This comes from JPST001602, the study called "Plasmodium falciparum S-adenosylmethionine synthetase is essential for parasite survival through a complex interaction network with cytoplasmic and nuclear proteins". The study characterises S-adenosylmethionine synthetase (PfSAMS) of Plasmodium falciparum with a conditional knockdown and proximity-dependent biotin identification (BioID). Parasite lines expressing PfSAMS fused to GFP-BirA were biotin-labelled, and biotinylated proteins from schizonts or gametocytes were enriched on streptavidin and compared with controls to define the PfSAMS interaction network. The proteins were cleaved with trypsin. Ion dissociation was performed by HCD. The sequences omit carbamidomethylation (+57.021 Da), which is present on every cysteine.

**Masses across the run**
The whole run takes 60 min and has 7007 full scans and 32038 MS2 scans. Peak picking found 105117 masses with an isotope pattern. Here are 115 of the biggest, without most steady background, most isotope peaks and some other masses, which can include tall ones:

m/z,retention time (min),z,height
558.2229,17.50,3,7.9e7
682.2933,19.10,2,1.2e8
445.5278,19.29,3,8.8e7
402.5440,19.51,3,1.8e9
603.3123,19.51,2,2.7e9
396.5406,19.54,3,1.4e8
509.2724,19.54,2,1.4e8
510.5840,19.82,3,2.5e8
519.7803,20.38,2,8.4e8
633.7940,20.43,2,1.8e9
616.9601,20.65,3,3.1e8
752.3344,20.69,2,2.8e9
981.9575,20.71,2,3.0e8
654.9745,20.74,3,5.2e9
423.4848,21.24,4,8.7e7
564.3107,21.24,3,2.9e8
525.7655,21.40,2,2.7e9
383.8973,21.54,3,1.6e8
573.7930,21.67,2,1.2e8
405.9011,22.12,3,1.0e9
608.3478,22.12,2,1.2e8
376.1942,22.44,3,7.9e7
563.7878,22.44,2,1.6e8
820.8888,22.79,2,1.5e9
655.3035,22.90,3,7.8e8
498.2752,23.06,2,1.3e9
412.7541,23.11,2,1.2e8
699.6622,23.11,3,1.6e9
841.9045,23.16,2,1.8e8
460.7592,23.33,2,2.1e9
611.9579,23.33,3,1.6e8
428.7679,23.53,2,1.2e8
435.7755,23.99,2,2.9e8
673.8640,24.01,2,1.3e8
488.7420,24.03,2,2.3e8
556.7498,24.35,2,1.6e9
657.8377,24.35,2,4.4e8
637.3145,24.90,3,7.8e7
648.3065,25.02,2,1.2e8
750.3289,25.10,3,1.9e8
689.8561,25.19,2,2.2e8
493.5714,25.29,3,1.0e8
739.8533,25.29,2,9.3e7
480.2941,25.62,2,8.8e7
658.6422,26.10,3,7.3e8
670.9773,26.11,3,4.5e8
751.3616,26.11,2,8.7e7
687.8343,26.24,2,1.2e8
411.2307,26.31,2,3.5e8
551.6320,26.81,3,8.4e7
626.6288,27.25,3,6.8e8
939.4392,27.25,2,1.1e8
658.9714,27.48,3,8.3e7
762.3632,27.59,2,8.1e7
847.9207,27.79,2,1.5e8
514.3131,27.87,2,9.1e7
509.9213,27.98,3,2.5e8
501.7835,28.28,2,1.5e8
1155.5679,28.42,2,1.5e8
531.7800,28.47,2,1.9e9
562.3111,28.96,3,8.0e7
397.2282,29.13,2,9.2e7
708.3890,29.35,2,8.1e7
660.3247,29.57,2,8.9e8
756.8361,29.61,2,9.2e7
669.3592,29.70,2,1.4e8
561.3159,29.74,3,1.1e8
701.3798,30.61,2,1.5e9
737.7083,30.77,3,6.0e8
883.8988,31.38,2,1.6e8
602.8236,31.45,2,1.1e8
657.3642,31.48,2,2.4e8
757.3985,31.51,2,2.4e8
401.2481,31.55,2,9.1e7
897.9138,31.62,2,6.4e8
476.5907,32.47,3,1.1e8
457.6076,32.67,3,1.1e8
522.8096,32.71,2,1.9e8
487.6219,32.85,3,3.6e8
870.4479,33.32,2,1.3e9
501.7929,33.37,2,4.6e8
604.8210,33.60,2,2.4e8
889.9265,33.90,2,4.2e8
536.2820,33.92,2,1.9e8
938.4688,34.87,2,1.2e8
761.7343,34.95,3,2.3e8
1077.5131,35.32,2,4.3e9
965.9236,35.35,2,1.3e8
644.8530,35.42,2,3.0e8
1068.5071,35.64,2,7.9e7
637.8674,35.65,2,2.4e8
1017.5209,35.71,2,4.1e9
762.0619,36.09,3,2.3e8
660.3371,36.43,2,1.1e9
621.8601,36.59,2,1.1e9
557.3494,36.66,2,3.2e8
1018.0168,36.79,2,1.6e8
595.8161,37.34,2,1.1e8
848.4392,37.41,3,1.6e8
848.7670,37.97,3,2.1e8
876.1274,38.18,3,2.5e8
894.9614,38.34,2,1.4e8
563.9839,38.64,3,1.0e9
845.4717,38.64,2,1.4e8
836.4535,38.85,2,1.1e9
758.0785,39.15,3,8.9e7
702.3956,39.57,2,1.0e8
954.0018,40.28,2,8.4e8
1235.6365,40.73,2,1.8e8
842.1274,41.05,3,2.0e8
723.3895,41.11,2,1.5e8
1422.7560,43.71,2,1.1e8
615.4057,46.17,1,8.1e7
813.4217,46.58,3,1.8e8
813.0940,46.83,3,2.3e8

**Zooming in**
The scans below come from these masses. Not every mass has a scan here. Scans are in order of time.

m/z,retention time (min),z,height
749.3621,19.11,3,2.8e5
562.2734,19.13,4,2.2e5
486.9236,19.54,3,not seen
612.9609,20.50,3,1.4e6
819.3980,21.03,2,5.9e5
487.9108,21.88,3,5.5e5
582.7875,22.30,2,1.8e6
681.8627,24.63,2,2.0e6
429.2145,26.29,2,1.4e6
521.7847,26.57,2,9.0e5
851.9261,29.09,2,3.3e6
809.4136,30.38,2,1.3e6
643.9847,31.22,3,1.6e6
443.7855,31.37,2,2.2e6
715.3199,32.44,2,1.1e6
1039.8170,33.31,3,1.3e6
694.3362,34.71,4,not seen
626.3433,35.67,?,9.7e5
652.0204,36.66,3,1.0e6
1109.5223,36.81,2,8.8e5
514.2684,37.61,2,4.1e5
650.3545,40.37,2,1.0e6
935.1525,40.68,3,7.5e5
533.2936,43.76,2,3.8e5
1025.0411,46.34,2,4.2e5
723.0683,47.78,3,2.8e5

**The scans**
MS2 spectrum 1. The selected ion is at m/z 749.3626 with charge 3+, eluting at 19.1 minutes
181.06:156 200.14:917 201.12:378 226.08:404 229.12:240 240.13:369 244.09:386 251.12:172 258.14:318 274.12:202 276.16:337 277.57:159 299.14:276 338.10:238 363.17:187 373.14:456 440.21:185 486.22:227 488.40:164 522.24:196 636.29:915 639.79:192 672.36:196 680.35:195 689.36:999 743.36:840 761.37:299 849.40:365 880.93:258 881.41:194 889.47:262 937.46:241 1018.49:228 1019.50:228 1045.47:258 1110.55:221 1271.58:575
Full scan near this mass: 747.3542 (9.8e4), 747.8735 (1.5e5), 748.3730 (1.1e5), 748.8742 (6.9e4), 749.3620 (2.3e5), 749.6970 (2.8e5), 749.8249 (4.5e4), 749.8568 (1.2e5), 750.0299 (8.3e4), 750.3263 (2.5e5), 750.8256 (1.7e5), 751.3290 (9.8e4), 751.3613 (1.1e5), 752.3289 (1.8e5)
Fragment annotation:
y2: 276.16
y6: 761.37
y7: 889.47
y8: 1018.49
y14^2: 880.93
y15^2: 937.46
b2: 244.09
b3: 373.14
b4: 486.22
b6: 743.36
y2-18: 258.14
b2-18: 226.08
y8 M+1: 1019.50
Best match: ENEIEKENEIEKENEIEK (90%)

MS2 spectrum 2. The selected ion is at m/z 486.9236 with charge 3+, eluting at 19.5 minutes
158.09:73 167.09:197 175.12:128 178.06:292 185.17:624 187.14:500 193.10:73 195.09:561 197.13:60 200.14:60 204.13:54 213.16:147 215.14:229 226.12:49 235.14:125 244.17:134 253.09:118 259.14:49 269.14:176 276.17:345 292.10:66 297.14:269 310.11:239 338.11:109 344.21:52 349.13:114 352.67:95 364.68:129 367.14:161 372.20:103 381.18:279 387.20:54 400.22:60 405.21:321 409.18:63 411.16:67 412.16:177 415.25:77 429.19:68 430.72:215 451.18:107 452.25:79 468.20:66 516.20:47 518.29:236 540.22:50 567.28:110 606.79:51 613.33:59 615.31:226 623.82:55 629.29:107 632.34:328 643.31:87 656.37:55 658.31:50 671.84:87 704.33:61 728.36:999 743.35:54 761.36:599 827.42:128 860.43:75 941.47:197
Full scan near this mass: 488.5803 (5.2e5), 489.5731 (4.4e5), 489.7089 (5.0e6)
Fragment annotation:
y1: 175.12
y2: 276.17
y3: 405.21
y4: 518.29
y5: 632.34
b2: 213.16
b5: 613.33
b6: 728.36
b6^2: 364.68
b7: 827.42
b8: 941.47
y1-17: 158.09
y2-17: 259.14
y3-18: 387.20
y5-17: 615.31
y11-17^2: 671.84
a2: 185.17
internal-RDED: 516.20
Best match: VIRDEDVNIETR (99%)

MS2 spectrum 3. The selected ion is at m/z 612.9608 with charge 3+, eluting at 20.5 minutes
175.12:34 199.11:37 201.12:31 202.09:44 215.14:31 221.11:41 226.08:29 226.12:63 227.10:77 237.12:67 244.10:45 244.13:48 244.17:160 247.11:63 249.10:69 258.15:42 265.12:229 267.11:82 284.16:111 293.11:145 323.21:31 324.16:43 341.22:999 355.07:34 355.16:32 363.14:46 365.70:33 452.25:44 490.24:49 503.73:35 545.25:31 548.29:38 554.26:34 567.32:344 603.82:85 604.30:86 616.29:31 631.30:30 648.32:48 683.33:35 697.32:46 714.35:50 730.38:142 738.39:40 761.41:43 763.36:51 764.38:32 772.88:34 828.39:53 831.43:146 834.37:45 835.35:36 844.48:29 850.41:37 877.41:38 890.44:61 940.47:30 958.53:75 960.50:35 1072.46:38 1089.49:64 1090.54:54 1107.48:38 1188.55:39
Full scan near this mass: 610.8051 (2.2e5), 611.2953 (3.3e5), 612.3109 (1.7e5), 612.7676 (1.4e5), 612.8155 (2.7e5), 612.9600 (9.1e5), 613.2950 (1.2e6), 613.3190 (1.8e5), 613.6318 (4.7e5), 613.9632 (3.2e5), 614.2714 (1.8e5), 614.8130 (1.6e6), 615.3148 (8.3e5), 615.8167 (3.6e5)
Fragment annotation:
y2: 244.17
y3: 341.22
y5: 567.32
y5^2: 284.16
y6: 730.38
y6^2: 365.70
y7: 831.43
y10: 1188.55
y13^2: 772.88
b2: 293.11
b6: 763.36
b7: 877.41
b8^2: 503.73
b9: 1107.48
b9^2: 554.26
y3-18: 323.21
y4-18: 452.25
y13-17^2: 764.38
y14-18^2: 828.39
b5-18: 631.30
b9-18: 1089.49
b9-18^2: 545.25
a2: 265.12
internal-PE-28: 199.11
internal-NE-18: 226.08
internal-PE: 227.10
internal-NE: 244.10
internal-DK: 244.13
internal-PEP: 324.16
Best match: YEDKLNNETYPEPPK (99%)

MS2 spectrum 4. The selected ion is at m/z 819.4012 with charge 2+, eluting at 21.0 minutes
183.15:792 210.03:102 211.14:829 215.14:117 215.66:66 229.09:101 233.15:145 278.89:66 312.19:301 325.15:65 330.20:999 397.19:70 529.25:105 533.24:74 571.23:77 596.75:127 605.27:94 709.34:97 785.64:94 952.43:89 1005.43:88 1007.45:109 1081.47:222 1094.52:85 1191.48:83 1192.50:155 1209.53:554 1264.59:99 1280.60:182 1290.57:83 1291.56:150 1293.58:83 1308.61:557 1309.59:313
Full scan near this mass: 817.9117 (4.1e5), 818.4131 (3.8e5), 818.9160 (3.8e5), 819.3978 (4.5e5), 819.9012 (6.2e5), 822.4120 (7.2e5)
Fragment annotation:
y2: 233.15
y3: 330.20
b2: 229.09
b9: 952.43
b10: 1081.47
b11: 1209.53
b11^2: 605.27
b12: 1308.61
y2-18: 215.14
y3-18: 312.19
b4-18: 397.19
b11-17: 1192.50
b11-17^2: 596.75
b12-18: 1290.57
b12-17: 1291.56
a12: 1280.60
internal-PL-28: 183.15
internal-PL: 211.14
Best match: NNSVQGHNTEQVPLT (90%)

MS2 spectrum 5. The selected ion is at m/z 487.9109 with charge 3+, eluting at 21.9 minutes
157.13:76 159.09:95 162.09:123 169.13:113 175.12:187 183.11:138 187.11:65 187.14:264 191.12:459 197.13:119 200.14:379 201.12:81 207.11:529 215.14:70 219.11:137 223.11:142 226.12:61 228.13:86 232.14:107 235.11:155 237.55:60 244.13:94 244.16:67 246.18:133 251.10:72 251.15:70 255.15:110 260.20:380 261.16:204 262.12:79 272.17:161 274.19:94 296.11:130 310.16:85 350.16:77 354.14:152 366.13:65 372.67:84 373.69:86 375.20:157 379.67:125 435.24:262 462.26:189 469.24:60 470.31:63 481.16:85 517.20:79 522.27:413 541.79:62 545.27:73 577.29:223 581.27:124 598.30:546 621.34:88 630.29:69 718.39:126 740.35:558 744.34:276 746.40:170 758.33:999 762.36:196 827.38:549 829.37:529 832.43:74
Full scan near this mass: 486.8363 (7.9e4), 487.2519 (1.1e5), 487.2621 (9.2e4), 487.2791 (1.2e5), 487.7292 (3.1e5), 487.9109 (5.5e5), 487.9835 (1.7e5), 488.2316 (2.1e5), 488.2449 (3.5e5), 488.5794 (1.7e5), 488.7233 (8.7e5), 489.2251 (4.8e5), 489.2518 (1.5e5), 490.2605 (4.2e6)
Fragment annotation:
y2: 261.16
y3: 375.20
y4: 522.27
y5: 621.34
y6: 718.39
y7: 832.43
y9^2: 541.79
b2: 251.10
b4: 517.20
b5: 630.29
b6: 744.34
b6^2: 372.67
y2-17: 244.13
a2: 223.11
Best match: YSEHINPVFNNK (99%)
Another precursor seems to contribute: FACYYPR, charge 2, m/z 488.72; its peaks: y1 175.12, b2 219.11, y2 272.17, y3 435.24, y4 598.30, y5 758.33, y6 829.37

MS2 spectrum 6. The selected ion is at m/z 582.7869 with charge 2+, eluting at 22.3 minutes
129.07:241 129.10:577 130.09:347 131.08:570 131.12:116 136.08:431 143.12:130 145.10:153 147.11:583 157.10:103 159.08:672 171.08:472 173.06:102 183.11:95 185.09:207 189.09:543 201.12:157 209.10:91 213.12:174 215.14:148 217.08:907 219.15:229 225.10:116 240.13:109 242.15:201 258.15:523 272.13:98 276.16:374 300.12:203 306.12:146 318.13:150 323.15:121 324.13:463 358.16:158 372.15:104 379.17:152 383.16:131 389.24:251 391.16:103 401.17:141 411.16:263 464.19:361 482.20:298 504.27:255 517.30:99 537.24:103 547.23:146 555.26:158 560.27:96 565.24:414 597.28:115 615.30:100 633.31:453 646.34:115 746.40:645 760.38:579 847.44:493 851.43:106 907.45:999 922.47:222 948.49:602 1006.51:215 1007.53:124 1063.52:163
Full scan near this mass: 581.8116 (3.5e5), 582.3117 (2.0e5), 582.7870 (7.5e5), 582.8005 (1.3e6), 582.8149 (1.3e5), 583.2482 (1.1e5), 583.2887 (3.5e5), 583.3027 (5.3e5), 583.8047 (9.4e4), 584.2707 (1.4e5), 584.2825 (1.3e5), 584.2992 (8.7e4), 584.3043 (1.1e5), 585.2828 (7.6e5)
Fragment annotation:
y1: 147.11
y2: 276.16
y3: 389.24
y4: 504.27
y5: 633.31
y6: 746.40
y7: 847.44
y8: 948.49
y9: 1063.52
b2: 217.08
b3: 318.13
y1-18: 129.10
y1-17: 130.09
y2-18: 258.15
y5-18: 615.30
b3-18: 300.12
b4-18: 401.17
a2: 189.09
internal-LED: 358.16
Best match: TDTTLEDIEK (99%)
Another precursor seems to contribute: SAVFNEQIEK, charge 2, m/z 582.80; its peaks: b2 159.08, y4 517.30, y5 646.34, y6 760.38, y7 907.45

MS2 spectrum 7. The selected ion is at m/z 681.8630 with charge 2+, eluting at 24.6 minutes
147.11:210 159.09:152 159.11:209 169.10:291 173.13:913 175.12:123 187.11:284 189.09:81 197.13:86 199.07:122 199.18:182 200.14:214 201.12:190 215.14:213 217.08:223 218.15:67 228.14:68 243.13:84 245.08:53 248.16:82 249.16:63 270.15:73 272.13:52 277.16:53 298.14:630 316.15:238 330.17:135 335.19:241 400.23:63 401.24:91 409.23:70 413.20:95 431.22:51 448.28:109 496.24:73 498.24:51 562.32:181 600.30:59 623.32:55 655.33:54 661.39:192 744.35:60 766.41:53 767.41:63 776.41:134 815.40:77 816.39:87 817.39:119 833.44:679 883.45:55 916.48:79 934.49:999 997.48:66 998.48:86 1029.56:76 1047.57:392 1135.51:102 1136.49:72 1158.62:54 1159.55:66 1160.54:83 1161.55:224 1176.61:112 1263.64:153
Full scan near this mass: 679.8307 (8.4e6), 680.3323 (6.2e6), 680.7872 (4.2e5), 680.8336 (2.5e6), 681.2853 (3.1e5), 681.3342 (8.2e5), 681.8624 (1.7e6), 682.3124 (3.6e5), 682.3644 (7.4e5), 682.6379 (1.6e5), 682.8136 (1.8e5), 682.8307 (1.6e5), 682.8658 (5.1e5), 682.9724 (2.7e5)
Fragment annotation:
y1: 147.11
y2: 248.16
y3: 335.19
y4: 448.28
y5: 562.32
y6: 661.39
y7: 776.41
y8: 833.44
y9: 934.49
y10: 1047.57
y11: 1176.61
y12: 1263.64
b2: 187.11
b3: 316.15
y9-18: 916.48
y10-18: 1029.56
y12-18^2: 623.32
b2-18: 169.10
b3-18: 298.14
a2: 159.11
internal-LS-28: 173.13
internal-ST: 189.09
internal-LT-18: 197.13
internal-SE-18: 199.07
internal-NL-28: 200.14
internal-LS: 201.12
internal-LT: 215.14
internal-SE: 217.08
internal-NL: 228.14
internal-EL: 243.13
internal-GDV: 272.13
internal-SEL: 330.17
Best match: VSELTGDVNLSTK (99%)

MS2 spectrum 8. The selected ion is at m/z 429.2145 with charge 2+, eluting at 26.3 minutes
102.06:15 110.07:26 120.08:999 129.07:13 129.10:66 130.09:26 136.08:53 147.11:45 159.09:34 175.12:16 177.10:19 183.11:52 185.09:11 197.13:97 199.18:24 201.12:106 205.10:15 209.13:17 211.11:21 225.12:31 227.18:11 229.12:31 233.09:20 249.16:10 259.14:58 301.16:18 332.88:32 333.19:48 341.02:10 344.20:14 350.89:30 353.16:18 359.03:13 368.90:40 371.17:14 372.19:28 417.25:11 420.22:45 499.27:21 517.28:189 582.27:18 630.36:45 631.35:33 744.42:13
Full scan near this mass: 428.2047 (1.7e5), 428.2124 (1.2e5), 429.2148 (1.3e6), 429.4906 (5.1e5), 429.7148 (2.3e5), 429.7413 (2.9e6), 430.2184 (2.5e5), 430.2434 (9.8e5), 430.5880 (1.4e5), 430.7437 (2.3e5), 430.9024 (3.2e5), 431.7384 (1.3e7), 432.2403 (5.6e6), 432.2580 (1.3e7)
Fragment annotation: no assignments
Best match: no reliable match

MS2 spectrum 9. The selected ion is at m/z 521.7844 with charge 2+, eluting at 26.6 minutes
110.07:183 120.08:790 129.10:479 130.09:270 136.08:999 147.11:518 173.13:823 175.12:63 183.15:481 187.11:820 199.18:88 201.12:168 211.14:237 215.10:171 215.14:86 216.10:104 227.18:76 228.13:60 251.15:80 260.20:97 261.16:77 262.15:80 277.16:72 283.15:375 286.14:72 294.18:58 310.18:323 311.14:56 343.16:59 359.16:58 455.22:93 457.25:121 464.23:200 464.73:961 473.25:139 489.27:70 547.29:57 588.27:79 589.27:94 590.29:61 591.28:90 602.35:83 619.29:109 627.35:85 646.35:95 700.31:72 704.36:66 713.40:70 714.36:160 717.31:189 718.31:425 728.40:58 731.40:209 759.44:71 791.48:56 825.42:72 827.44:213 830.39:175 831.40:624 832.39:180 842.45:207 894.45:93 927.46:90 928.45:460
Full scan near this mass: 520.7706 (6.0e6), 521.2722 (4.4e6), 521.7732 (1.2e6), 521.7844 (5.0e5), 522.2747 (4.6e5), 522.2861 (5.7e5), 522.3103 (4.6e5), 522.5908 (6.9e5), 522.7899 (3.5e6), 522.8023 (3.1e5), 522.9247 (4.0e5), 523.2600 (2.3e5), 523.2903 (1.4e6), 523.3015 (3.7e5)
Fragment annotation:
y1: 147.11
y2: 310.18
y3: 457.25
y5: 627.35
y6: 728.40
y7: 842.45
b2: 201.12
y1-18: 129.10
y1-17: 130.09
y7-17: 825.42
a2: 173.13
immonium F: 120.08
immonium Y: 136.08
Best match: SLNTAVFYK (99%)

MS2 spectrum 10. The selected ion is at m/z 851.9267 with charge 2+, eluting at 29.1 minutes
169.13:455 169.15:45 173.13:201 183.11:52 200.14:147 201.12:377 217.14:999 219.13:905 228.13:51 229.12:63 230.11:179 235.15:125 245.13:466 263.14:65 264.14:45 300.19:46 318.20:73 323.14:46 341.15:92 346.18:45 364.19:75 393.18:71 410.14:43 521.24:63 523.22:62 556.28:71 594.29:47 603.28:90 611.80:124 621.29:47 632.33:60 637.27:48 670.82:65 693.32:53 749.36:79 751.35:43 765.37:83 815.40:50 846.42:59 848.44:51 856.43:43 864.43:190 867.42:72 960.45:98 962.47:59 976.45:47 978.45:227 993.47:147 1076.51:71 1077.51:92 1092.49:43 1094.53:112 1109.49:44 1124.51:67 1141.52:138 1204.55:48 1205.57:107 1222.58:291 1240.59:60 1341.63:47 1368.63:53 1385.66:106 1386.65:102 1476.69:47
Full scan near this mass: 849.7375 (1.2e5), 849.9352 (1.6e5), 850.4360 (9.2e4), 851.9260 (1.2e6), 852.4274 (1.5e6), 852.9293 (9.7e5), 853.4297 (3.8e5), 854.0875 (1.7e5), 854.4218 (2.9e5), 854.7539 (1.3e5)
Fragment annotation:
y2: 219.13
y3: 318.20
b2: 245.13
b4: 523.22
b5: 637.27
b6: 765.37
b7: 864.43
b8: 993.47
b9: 1094.53
b10: 1222.58
b10^2: 611.80
b11: 1385.66
b11^2: 693.32
y2-18: 201.12
y3-18: 300.19
b7-18: 846.42
b8-17: 976.45
b9-18: 1076.51
b10-18: 1204.55
b10-17: 1205.57
b10-17^2: 603.28
b11-17: 1368.63
a2: 217.14
internal-VE: 229.12
internal-TQ: 230.11
internal-YV-28: 235.15
internal-YV: 263.14
internal-YVT-18: 346.18
internal-YVT: 364.19
internal-TQY: 393.18
internal-MYD: 410.14
internal-YDNK: 521.24
b9-18 M+1: 1077.51
Best match: IMYDNKVETQYVTV (99%)

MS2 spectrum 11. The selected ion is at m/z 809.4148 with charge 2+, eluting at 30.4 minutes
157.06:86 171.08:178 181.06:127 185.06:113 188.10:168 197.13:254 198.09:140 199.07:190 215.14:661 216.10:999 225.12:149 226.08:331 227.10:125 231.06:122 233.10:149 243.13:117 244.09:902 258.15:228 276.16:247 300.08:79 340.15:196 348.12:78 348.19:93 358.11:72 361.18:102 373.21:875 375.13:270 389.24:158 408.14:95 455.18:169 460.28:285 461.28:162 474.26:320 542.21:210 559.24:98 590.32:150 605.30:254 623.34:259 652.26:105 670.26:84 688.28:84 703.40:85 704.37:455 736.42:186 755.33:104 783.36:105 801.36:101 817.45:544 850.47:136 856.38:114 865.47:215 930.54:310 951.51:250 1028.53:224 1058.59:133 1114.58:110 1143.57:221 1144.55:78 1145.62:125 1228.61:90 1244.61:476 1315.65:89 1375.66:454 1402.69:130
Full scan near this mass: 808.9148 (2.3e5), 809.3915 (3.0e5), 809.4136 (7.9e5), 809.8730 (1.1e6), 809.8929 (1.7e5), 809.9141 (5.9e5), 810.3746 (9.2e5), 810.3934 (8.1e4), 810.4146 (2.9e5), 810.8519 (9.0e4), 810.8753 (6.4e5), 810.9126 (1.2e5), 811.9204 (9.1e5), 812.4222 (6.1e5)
Fragment annotation:
y2: 276.16
y3: 373.21
y4: 474.26
y5: 605.30
y6: 704.37
y7: 817.45
y8: 930.54
y9: 1058.59
y10: 1145.62
y12: 1375.66
b2: 243.13
b6: 688.28
b7: 801.36
b10: 1144.55
y2-18: 258.15
b2-18: 225.12
b3-18: 340.15
b4-18: 455.18
b5-18: 542.21
b6-18: 670.26
b7-18: 783.36
a2: 215.14
internal-PE: 227.10
internal-DD: 231.06
internal-MT: 233.10
Best match: ELDDSQIIVMTPEK (90%)
Another precursor seems to contribute: NTSSNYTFLENSLK, charge 2, m/z 809.40; its peaks: b2 216.10, y5 590.32, y6 703.40, y7 850.47, y8 951.51, y9 1114.58, y11 1315.65, y12 1402.69

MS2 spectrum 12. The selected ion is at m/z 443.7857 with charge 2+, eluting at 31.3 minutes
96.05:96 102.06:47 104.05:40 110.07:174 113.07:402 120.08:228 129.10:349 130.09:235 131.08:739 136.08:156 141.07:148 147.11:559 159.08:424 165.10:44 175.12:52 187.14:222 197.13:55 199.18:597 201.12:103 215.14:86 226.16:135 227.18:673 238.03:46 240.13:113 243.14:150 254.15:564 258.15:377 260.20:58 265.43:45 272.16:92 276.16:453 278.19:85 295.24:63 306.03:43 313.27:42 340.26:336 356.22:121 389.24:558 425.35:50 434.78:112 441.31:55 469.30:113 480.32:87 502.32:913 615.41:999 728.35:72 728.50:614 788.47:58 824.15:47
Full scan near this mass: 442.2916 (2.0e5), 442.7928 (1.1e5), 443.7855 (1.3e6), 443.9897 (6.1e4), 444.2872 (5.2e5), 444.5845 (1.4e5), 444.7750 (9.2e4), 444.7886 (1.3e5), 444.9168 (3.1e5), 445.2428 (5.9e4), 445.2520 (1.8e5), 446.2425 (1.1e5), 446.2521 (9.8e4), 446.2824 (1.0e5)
Fragment annotation:
y1: 147.11
y2: 276.16
y3: 389.24
y4: 502.32
y5: 615.41
y6: 728.50
b2: 159.08
b3: 272.16
y1-18: 129.10
y1-17: 130.09
y2-18: 258.15
b2-18: 141.07
b3-18: 254.15
b5-18: 480.32
a2: 131.08
p-18^2: 434.78
internal-TL-28: 187.14
internal-TL-18: 197.13
internal-LL-28: 199.18
internal-TL: 215.14
internal-LL: 227.18
internal-LE: 243.14
internal-LLL: 340.26
internal-LLE: 356.22
internal-TLLL: 441.31
internal-LLLE: 469.30
immonium E: 102.06
Best match: GTLLLLEK (99%)

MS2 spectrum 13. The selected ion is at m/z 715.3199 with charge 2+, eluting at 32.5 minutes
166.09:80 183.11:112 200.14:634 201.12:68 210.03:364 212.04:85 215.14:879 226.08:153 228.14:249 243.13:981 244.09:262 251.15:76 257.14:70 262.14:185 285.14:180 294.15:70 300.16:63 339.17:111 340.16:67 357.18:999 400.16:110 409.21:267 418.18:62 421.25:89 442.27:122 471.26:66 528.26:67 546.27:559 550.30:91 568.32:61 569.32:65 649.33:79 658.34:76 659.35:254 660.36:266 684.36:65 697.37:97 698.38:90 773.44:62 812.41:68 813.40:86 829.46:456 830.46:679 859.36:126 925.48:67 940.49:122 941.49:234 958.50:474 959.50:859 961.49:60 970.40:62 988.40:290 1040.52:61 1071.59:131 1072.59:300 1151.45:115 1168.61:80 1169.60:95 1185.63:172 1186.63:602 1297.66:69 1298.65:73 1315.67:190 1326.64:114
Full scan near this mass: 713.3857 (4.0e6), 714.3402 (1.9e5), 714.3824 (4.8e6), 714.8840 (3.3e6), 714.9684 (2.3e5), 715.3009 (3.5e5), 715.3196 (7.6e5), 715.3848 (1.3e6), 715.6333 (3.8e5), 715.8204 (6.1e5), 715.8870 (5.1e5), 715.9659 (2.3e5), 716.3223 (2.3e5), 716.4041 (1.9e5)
Fragment annotation:
y1: 166.09
b7: 859.36
b8: 988.40
b9: 1151.45
b8-18: 970.40
Best match: EYHNTDVEYIF (90%)
Another precursor seems to contribute: IENIEGIIHFDK, charge 2, m/z 714.38; its peaks: b2 243.13, y2 262.14, b3 357.18, y3 409.21, y4 546.27, y5 659.35, y7 829.46, y8 958.50

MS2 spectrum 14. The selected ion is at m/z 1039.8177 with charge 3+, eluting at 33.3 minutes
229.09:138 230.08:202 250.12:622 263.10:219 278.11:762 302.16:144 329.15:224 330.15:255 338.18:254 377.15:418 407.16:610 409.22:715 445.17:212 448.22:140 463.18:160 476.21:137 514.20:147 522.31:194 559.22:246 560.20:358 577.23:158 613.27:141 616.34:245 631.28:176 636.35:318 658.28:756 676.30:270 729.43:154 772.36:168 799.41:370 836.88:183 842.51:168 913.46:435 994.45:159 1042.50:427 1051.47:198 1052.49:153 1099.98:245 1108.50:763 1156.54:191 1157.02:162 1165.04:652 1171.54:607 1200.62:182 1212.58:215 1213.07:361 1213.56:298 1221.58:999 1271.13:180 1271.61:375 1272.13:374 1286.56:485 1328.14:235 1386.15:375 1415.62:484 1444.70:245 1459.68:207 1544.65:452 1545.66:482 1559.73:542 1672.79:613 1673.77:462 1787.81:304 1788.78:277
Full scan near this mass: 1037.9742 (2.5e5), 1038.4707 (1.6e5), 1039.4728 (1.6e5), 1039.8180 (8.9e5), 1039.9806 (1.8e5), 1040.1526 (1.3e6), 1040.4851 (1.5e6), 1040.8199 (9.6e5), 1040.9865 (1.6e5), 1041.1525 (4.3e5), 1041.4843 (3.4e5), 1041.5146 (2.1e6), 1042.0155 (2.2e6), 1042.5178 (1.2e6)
Fragment annotation:
y2: 338.18
y3: 409.22
y4: 522.31
y5: 636.35
y6: 799.41
y7: 913.46
y8: 1042.50
y9: 1171.54
y10: 1286.56
y11: 1415.62
y12: 1544.65
y13^2: 836.88
y16^2: 994.45
y17^2: 1051.47
y18^2: 1108.50
y19^2: 1165.04
y20^2: 1221.58
y21^2: 1271.13
y22^2: 1328.14
b4: 463.18
b5: 577.23
b6: 676.30
y18-17^2: 1099.98
y19-17^2: 1156.54
y20-18^2: 1212.58
y20-17^2: 1213.07
b3-18: 330.15
b4-18: 445.17
b5-18: 559.22
b5-17: 560.20
b6-18: 658.28
b7-17: 772.36
internal-NN: 229.09
internal-DN: 230.08
internal-NY-28: 250.12
internal-FD: 263.10
internal-NY: 278.11
internal-DNV: 329.15
internal-FDN: 377.15
internal-ENY: 407.16
y12 M+1: 1545.66
Best match: EAFDNVLINNSLDKEEDEENYNIAYR (99%)

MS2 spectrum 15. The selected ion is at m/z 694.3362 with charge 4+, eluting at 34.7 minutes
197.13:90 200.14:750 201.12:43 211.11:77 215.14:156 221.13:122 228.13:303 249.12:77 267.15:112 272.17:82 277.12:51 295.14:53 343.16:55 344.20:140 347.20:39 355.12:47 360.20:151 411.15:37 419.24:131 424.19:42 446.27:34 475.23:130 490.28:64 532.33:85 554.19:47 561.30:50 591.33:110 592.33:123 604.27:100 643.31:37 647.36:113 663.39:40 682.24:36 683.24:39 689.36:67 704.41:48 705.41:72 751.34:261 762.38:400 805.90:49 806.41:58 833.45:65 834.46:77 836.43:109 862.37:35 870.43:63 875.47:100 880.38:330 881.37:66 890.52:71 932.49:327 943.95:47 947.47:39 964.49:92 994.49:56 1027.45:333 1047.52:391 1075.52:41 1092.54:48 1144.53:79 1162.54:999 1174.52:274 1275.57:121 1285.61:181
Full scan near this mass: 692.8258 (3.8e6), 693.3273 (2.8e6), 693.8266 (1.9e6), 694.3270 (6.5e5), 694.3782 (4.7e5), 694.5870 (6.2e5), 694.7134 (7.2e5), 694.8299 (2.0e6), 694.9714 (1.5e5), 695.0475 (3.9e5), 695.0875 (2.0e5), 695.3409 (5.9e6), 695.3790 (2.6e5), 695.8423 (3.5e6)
Fragment annotation:
y13^2: 805.90
y14^2: 870.43
y15^2: 943.95
y16^2: 994.49
y6-18: 704.41
y7-18: 833.45
b3-18: 355.12
y13^2 M+1: 806.41
Best match: EENMGIITFECITNDREPDHLIK (60%)
Another precursor seems to contribute: ELHLLGVQVQQFQDVATR, charge 3, m/z 694.38; its peaks: y3 347.20, y4 446.27, y5 561.30, b6 663.39, y6 689.36, y7 836.43, y9 1092.54

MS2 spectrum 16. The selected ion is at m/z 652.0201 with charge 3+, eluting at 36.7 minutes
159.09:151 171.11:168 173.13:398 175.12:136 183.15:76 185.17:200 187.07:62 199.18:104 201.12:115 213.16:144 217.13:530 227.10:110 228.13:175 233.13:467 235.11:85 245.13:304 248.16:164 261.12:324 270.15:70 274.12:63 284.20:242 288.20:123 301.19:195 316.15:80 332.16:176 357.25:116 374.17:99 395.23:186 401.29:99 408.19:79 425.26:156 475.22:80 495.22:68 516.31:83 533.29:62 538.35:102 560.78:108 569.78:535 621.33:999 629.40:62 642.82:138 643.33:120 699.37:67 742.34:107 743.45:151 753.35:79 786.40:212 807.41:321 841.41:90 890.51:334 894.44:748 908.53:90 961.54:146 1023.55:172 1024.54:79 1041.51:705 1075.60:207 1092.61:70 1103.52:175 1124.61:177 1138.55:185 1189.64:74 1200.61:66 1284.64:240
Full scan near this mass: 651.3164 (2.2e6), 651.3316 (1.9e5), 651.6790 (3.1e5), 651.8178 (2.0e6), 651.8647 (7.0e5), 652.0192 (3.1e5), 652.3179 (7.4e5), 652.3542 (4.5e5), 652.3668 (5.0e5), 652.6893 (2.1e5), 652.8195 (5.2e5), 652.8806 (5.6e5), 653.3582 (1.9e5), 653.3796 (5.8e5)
Fragment annotation:
y1: 175.12
y2: 288.20
y3: 425.26
y4: 538.35
y7: 908.53
y8: 1023.55
y9: 1124.61
y10: 1284.64
y10^2: 642.82
y11^2: 699.37
y13^2: 786.40
b2: 171.11
b3: 284.20
y7-18: 890.51
Best match: GLLVSSICTDQELLHLR (99%)
Another precursor seems to contribute: YPFSWPEFTK, charge 2, m/z 651.32; its peaks: y2 248.16, b2 261.12, y3 395.23, b3 408.19, b4 495.22, y5 621.33, y6 807.41, y7 894.44, y8 1041.51

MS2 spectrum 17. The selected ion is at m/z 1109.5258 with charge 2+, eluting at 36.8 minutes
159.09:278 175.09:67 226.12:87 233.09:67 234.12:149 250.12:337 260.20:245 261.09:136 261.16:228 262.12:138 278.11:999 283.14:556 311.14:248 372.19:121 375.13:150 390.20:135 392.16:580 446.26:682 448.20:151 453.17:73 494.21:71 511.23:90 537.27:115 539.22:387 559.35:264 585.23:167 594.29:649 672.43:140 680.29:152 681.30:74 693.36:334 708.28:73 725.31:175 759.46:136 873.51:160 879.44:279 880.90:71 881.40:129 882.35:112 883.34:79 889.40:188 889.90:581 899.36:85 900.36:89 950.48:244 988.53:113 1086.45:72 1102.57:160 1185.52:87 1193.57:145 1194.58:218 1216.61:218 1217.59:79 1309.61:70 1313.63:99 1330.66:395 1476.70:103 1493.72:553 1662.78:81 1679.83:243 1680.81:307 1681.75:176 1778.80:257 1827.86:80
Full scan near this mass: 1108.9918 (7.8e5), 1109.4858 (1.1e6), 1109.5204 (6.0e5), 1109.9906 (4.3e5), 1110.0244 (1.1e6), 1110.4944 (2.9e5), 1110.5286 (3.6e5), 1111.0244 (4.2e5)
Fragment annotation:
y2: 260.20
y4: 446.26
y5: 559.35
y6: 672.43
y7: 759.46
y8: 873.51
y9: 988.53
y10: 1102.57
y11: 1216.61
y12: 1330.66
y13: 1493.72
b2: 278.11
b3: 392.16
b4: 539.22
b5: 725.31
y12-17: 1313.63
y13-17: 1476.70
y14-17: 1662.78
b2-17: 261.09
b3-17: 375.13
b5-17: 708.28
a2: 250.12
a4: 511.23
internal-NF-28: 234.12
internal-NF: 262.12
internal-NFW: 448.20
immonium W: 159.09
Best match: NYNFWYNNNDNSLIGEIK (90%)

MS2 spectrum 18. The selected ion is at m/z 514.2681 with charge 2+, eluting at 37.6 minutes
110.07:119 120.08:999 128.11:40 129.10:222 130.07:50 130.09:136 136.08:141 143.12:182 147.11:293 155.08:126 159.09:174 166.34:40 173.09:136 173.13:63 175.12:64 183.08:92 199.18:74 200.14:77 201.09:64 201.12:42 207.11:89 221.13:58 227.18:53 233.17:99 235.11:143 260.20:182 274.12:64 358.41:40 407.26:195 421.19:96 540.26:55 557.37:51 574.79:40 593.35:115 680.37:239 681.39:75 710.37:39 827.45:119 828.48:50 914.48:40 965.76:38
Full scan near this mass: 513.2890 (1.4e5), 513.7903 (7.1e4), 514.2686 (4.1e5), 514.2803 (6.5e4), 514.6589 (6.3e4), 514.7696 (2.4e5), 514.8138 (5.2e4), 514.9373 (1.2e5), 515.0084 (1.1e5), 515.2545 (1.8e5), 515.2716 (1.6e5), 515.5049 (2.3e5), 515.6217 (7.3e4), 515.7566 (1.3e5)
Fragment annotation:
y1: 147.11
y2: 260.20
y3: 407.26
y4: 593.35
y5: 680.37
y6: 827.45
b2: 201.09
y1-18: 129.10
y1-17: 130.09
b2-18: 183.08
a2: 173.09
internal-FS-28: 207.11
internal-FS: 235.11
internal-SW: 274.12
internal-FSW: 421.19
immonium F: 120.08
immonium W: 159.09
Best match: EAFSWFLK (99%)

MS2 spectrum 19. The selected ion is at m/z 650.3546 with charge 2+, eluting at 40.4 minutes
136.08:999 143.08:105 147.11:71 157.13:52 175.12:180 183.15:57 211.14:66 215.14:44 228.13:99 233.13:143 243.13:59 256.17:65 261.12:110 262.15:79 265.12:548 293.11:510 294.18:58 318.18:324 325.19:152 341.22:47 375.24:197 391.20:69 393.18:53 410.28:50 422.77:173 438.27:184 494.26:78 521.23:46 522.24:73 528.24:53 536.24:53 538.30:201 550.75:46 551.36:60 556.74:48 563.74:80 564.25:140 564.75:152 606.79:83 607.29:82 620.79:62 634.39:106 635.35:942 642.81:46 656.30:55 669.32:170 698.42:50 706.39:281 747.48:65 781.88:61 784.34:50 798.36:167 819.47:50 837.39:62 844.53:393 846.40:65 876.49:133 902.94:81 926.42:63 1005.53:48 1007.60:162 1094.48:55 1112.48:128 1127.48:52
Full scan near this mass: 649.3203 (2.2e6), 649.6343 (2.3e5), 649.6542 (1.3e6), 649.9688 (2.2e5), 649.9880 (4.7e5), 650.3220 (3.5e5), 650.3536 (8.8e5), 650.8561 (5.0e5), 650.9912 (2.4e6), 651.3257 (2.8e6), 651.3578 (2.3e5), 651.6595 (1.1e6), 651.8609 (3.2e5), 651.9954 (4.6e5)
Fragment annotation:
y1: 147.11
y2: 294.18
y5: 634.39
y6: 747.48
y7: 844.53
y7^2: 422.77
y8: 1007.60
b2: 293.11
a2: 265.12
internal-PIN: 325.19
internal-INI: 341.22
internal-PINI: 438.27
internal-PINIL: 551.36
immonium Y: 136.08
Best match: YEYPINILFK (99%)

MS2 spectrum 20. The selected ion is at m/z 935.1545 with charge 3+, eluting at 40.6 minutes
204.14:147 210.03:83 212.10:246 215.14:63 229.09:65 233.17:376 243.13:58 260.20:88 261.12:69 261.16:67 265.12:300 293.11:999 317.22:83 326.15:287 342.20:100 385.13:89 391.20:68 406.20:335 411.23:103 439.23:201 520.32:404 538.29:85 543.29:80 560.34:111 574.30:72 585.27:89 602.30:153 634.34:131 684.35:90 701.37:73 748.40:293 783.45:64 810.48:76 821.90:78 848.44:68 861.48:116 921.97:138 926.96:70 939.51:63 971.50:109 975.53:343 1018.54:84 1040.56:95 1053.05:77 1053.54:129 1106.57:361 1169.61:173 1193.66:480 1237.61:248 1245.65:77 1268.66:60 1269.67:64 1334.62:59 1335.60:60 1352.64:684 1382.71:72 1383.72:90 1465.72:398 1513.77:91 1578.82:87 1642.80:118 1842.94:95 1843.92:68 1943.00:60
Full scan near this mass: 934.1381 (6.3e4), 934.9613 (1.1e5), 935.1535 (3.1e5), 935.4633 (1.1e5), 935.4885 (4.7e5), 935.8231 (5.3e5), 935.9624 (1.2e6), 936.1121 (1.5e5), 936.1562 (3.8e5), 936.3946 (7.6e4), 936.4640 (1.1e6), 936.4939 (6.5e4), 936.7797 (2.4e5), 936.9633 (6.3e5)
Fragment annotation:
y2: 204.14
y3: 317.22
y6: 560.34
y8: 810.48
y9: 939.51
y10: 1040.56
y11: 1169.61
y12: 1268.66
y13: 1382.71
y14: 1513.77
y15: 1642.80
y15^2: 821.90
y17: 1842.94
y17^2: 921.97
y18^2: 971.50
y19^2: 1053.05
b2: 261.16
a2: 233.17
y12 M+1: 1269.67
y13 M+1: 1383.72
Best match: FIPNNLYVTVEMNVETEHIGSVIGK (99%)
Another precursor seems to contribute: YEILDMMNINNPYIK, charge 2, m/z 935.96; its peaks: b2 293.11, b3 406.20, y4 520.32, y7 861.48, y9 1106.57, y11 1352.64

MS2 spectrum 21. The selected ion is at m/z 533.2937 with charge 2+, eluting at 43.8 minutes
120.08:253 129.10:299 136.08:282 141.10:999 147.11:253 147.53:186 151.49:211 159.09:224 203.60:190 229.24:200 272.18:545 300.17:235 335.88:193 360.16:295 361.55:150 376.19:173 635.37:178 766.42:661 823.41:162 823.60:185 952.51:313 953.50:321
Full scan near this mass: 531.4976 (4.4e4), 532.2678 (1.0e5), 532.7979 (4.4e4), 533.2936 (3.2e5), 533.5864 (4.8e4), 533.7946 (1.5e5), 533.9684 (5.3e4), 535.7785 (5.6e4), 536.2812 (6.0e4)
Fragment annotation:
y1: 147.11
y5: 635.37
y6: 766.42
y7: 952.51
b2: 300.17
y1-18: 129.10
a2: 272.18
internal-LDF: 376.19
immonium F: 120.08
immonium W: 159.09
Best match: IWMLDFIK (80%)

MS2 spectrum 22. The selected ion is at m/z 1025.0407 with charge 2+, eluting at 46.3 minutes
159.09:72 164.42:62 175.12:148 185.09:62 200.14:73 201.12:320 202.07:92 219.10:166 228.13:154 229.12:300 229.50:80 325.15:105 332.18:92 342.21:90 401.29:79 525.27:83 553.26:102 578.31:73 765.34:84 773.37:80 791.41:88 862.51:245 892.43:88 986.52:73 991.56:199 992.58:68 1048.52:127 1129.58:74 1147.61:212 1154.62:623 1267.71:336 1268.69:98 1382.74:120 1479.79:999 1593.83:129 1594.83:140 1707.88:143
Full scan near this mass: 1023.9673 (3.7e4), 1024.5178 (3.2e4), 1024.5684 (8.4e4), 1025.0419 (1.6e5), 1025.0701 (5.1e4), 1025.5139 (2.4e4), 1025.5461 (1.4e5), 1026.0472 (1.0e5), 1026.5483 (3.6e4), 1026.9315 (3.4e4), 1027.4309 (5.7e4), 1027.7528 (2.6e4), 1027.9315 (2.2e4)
Fragment annotation:
y1: 175.12
y3: 401.29
y7: 862.51
y8: 991.56
y9: 1154.62
y10: 1267.71
y11: 1382.74
y12: 1479.79
y13: 1593.83
y14: 1707.88
b2: 229.12
b3: 342.21
b5-17: 553.26
b7-17: 765.34
a2: 201.12
internal-LN-28: 200.14
internal-LN: 228.13
y13 M+1: 1594.83
Best match: DILNNPDIYESFNLLIR (99%)

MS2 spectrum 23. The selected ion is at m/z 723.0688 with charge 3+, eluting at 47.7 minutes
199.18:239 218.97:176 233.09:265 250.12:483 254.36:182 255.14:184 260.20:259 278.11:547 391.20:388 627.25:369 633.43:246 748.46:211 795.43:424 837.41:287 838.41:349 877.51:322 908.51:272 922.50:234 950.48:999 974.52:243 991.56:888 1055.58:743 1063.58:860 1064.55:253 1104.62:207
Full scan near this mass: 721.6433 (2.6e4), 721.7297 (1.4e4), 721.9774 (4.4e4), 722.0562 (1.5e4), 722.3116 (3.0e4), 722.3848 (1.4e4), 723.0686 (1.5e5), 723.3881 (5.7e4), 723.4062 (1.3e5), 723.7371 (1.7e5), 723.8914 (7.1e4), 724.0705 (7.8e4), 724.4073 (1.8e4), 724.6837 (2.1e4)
Fragment annotation:
y2: 260.20
y5: 633.43
y6: 748.46
y7: 877.51
y8: 991.56
y9: 1104.62
b5: 627.25
b7: 837.41
b8: 950.48
b9: 1063.58
y8-17: 974.52
Best match: DTCIHPLLLLNEDLFLLK (99%)

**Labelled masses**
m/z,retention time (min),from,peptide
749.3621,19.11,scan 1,ENEIEKENEIEKENEIEK
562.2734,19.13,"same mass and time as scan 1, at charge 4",ENEIEKENEIEKENEIEK
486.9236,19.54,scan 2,VIRDEDVNIETR
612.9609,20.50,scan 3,YEDKLNNETYPEPPK
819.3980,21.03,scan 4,NNSVQGHNTEQVPLT
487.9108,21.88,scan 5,YSEHINPVFNNK
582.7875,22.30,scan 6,TDTTLEDIEK
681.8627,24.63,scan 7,VSELTGDVNLSTK
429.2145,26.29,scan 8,unknown
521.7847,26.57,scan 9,SLNTAVFYK
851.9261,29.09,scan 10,IMYDNKVETQYVTV
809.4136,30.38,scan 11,ELDDSQIIVMTPEK
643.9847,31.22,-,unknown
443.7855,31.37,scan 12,GTLLLLEK
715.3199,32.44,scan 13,EYHNTDVEYIF
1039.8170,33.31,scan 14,EAFDNVLINNSLDKEEDEENYNIAYR
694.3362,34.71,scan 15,EENMGIITFECITNDREPDHLIK (uncertain)
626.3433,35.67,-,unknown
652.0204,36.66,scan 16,GLLVSSICTDQELLHLR
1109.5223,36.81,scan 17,NYNFWYNNNDNSLIGEIK
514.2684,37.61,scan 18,EAFSWFLK
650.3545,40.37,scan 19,YEYPINILFK
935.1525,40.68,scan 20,FIPNNLYVTVEMNVETEHIGSVIGK
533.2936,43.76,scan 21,IWMLDFIK (uncertain)
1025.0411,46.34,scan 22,DILNNPDIYESFNLLIR
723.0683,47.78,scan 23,DTCIHPLLLLNEDLFLLK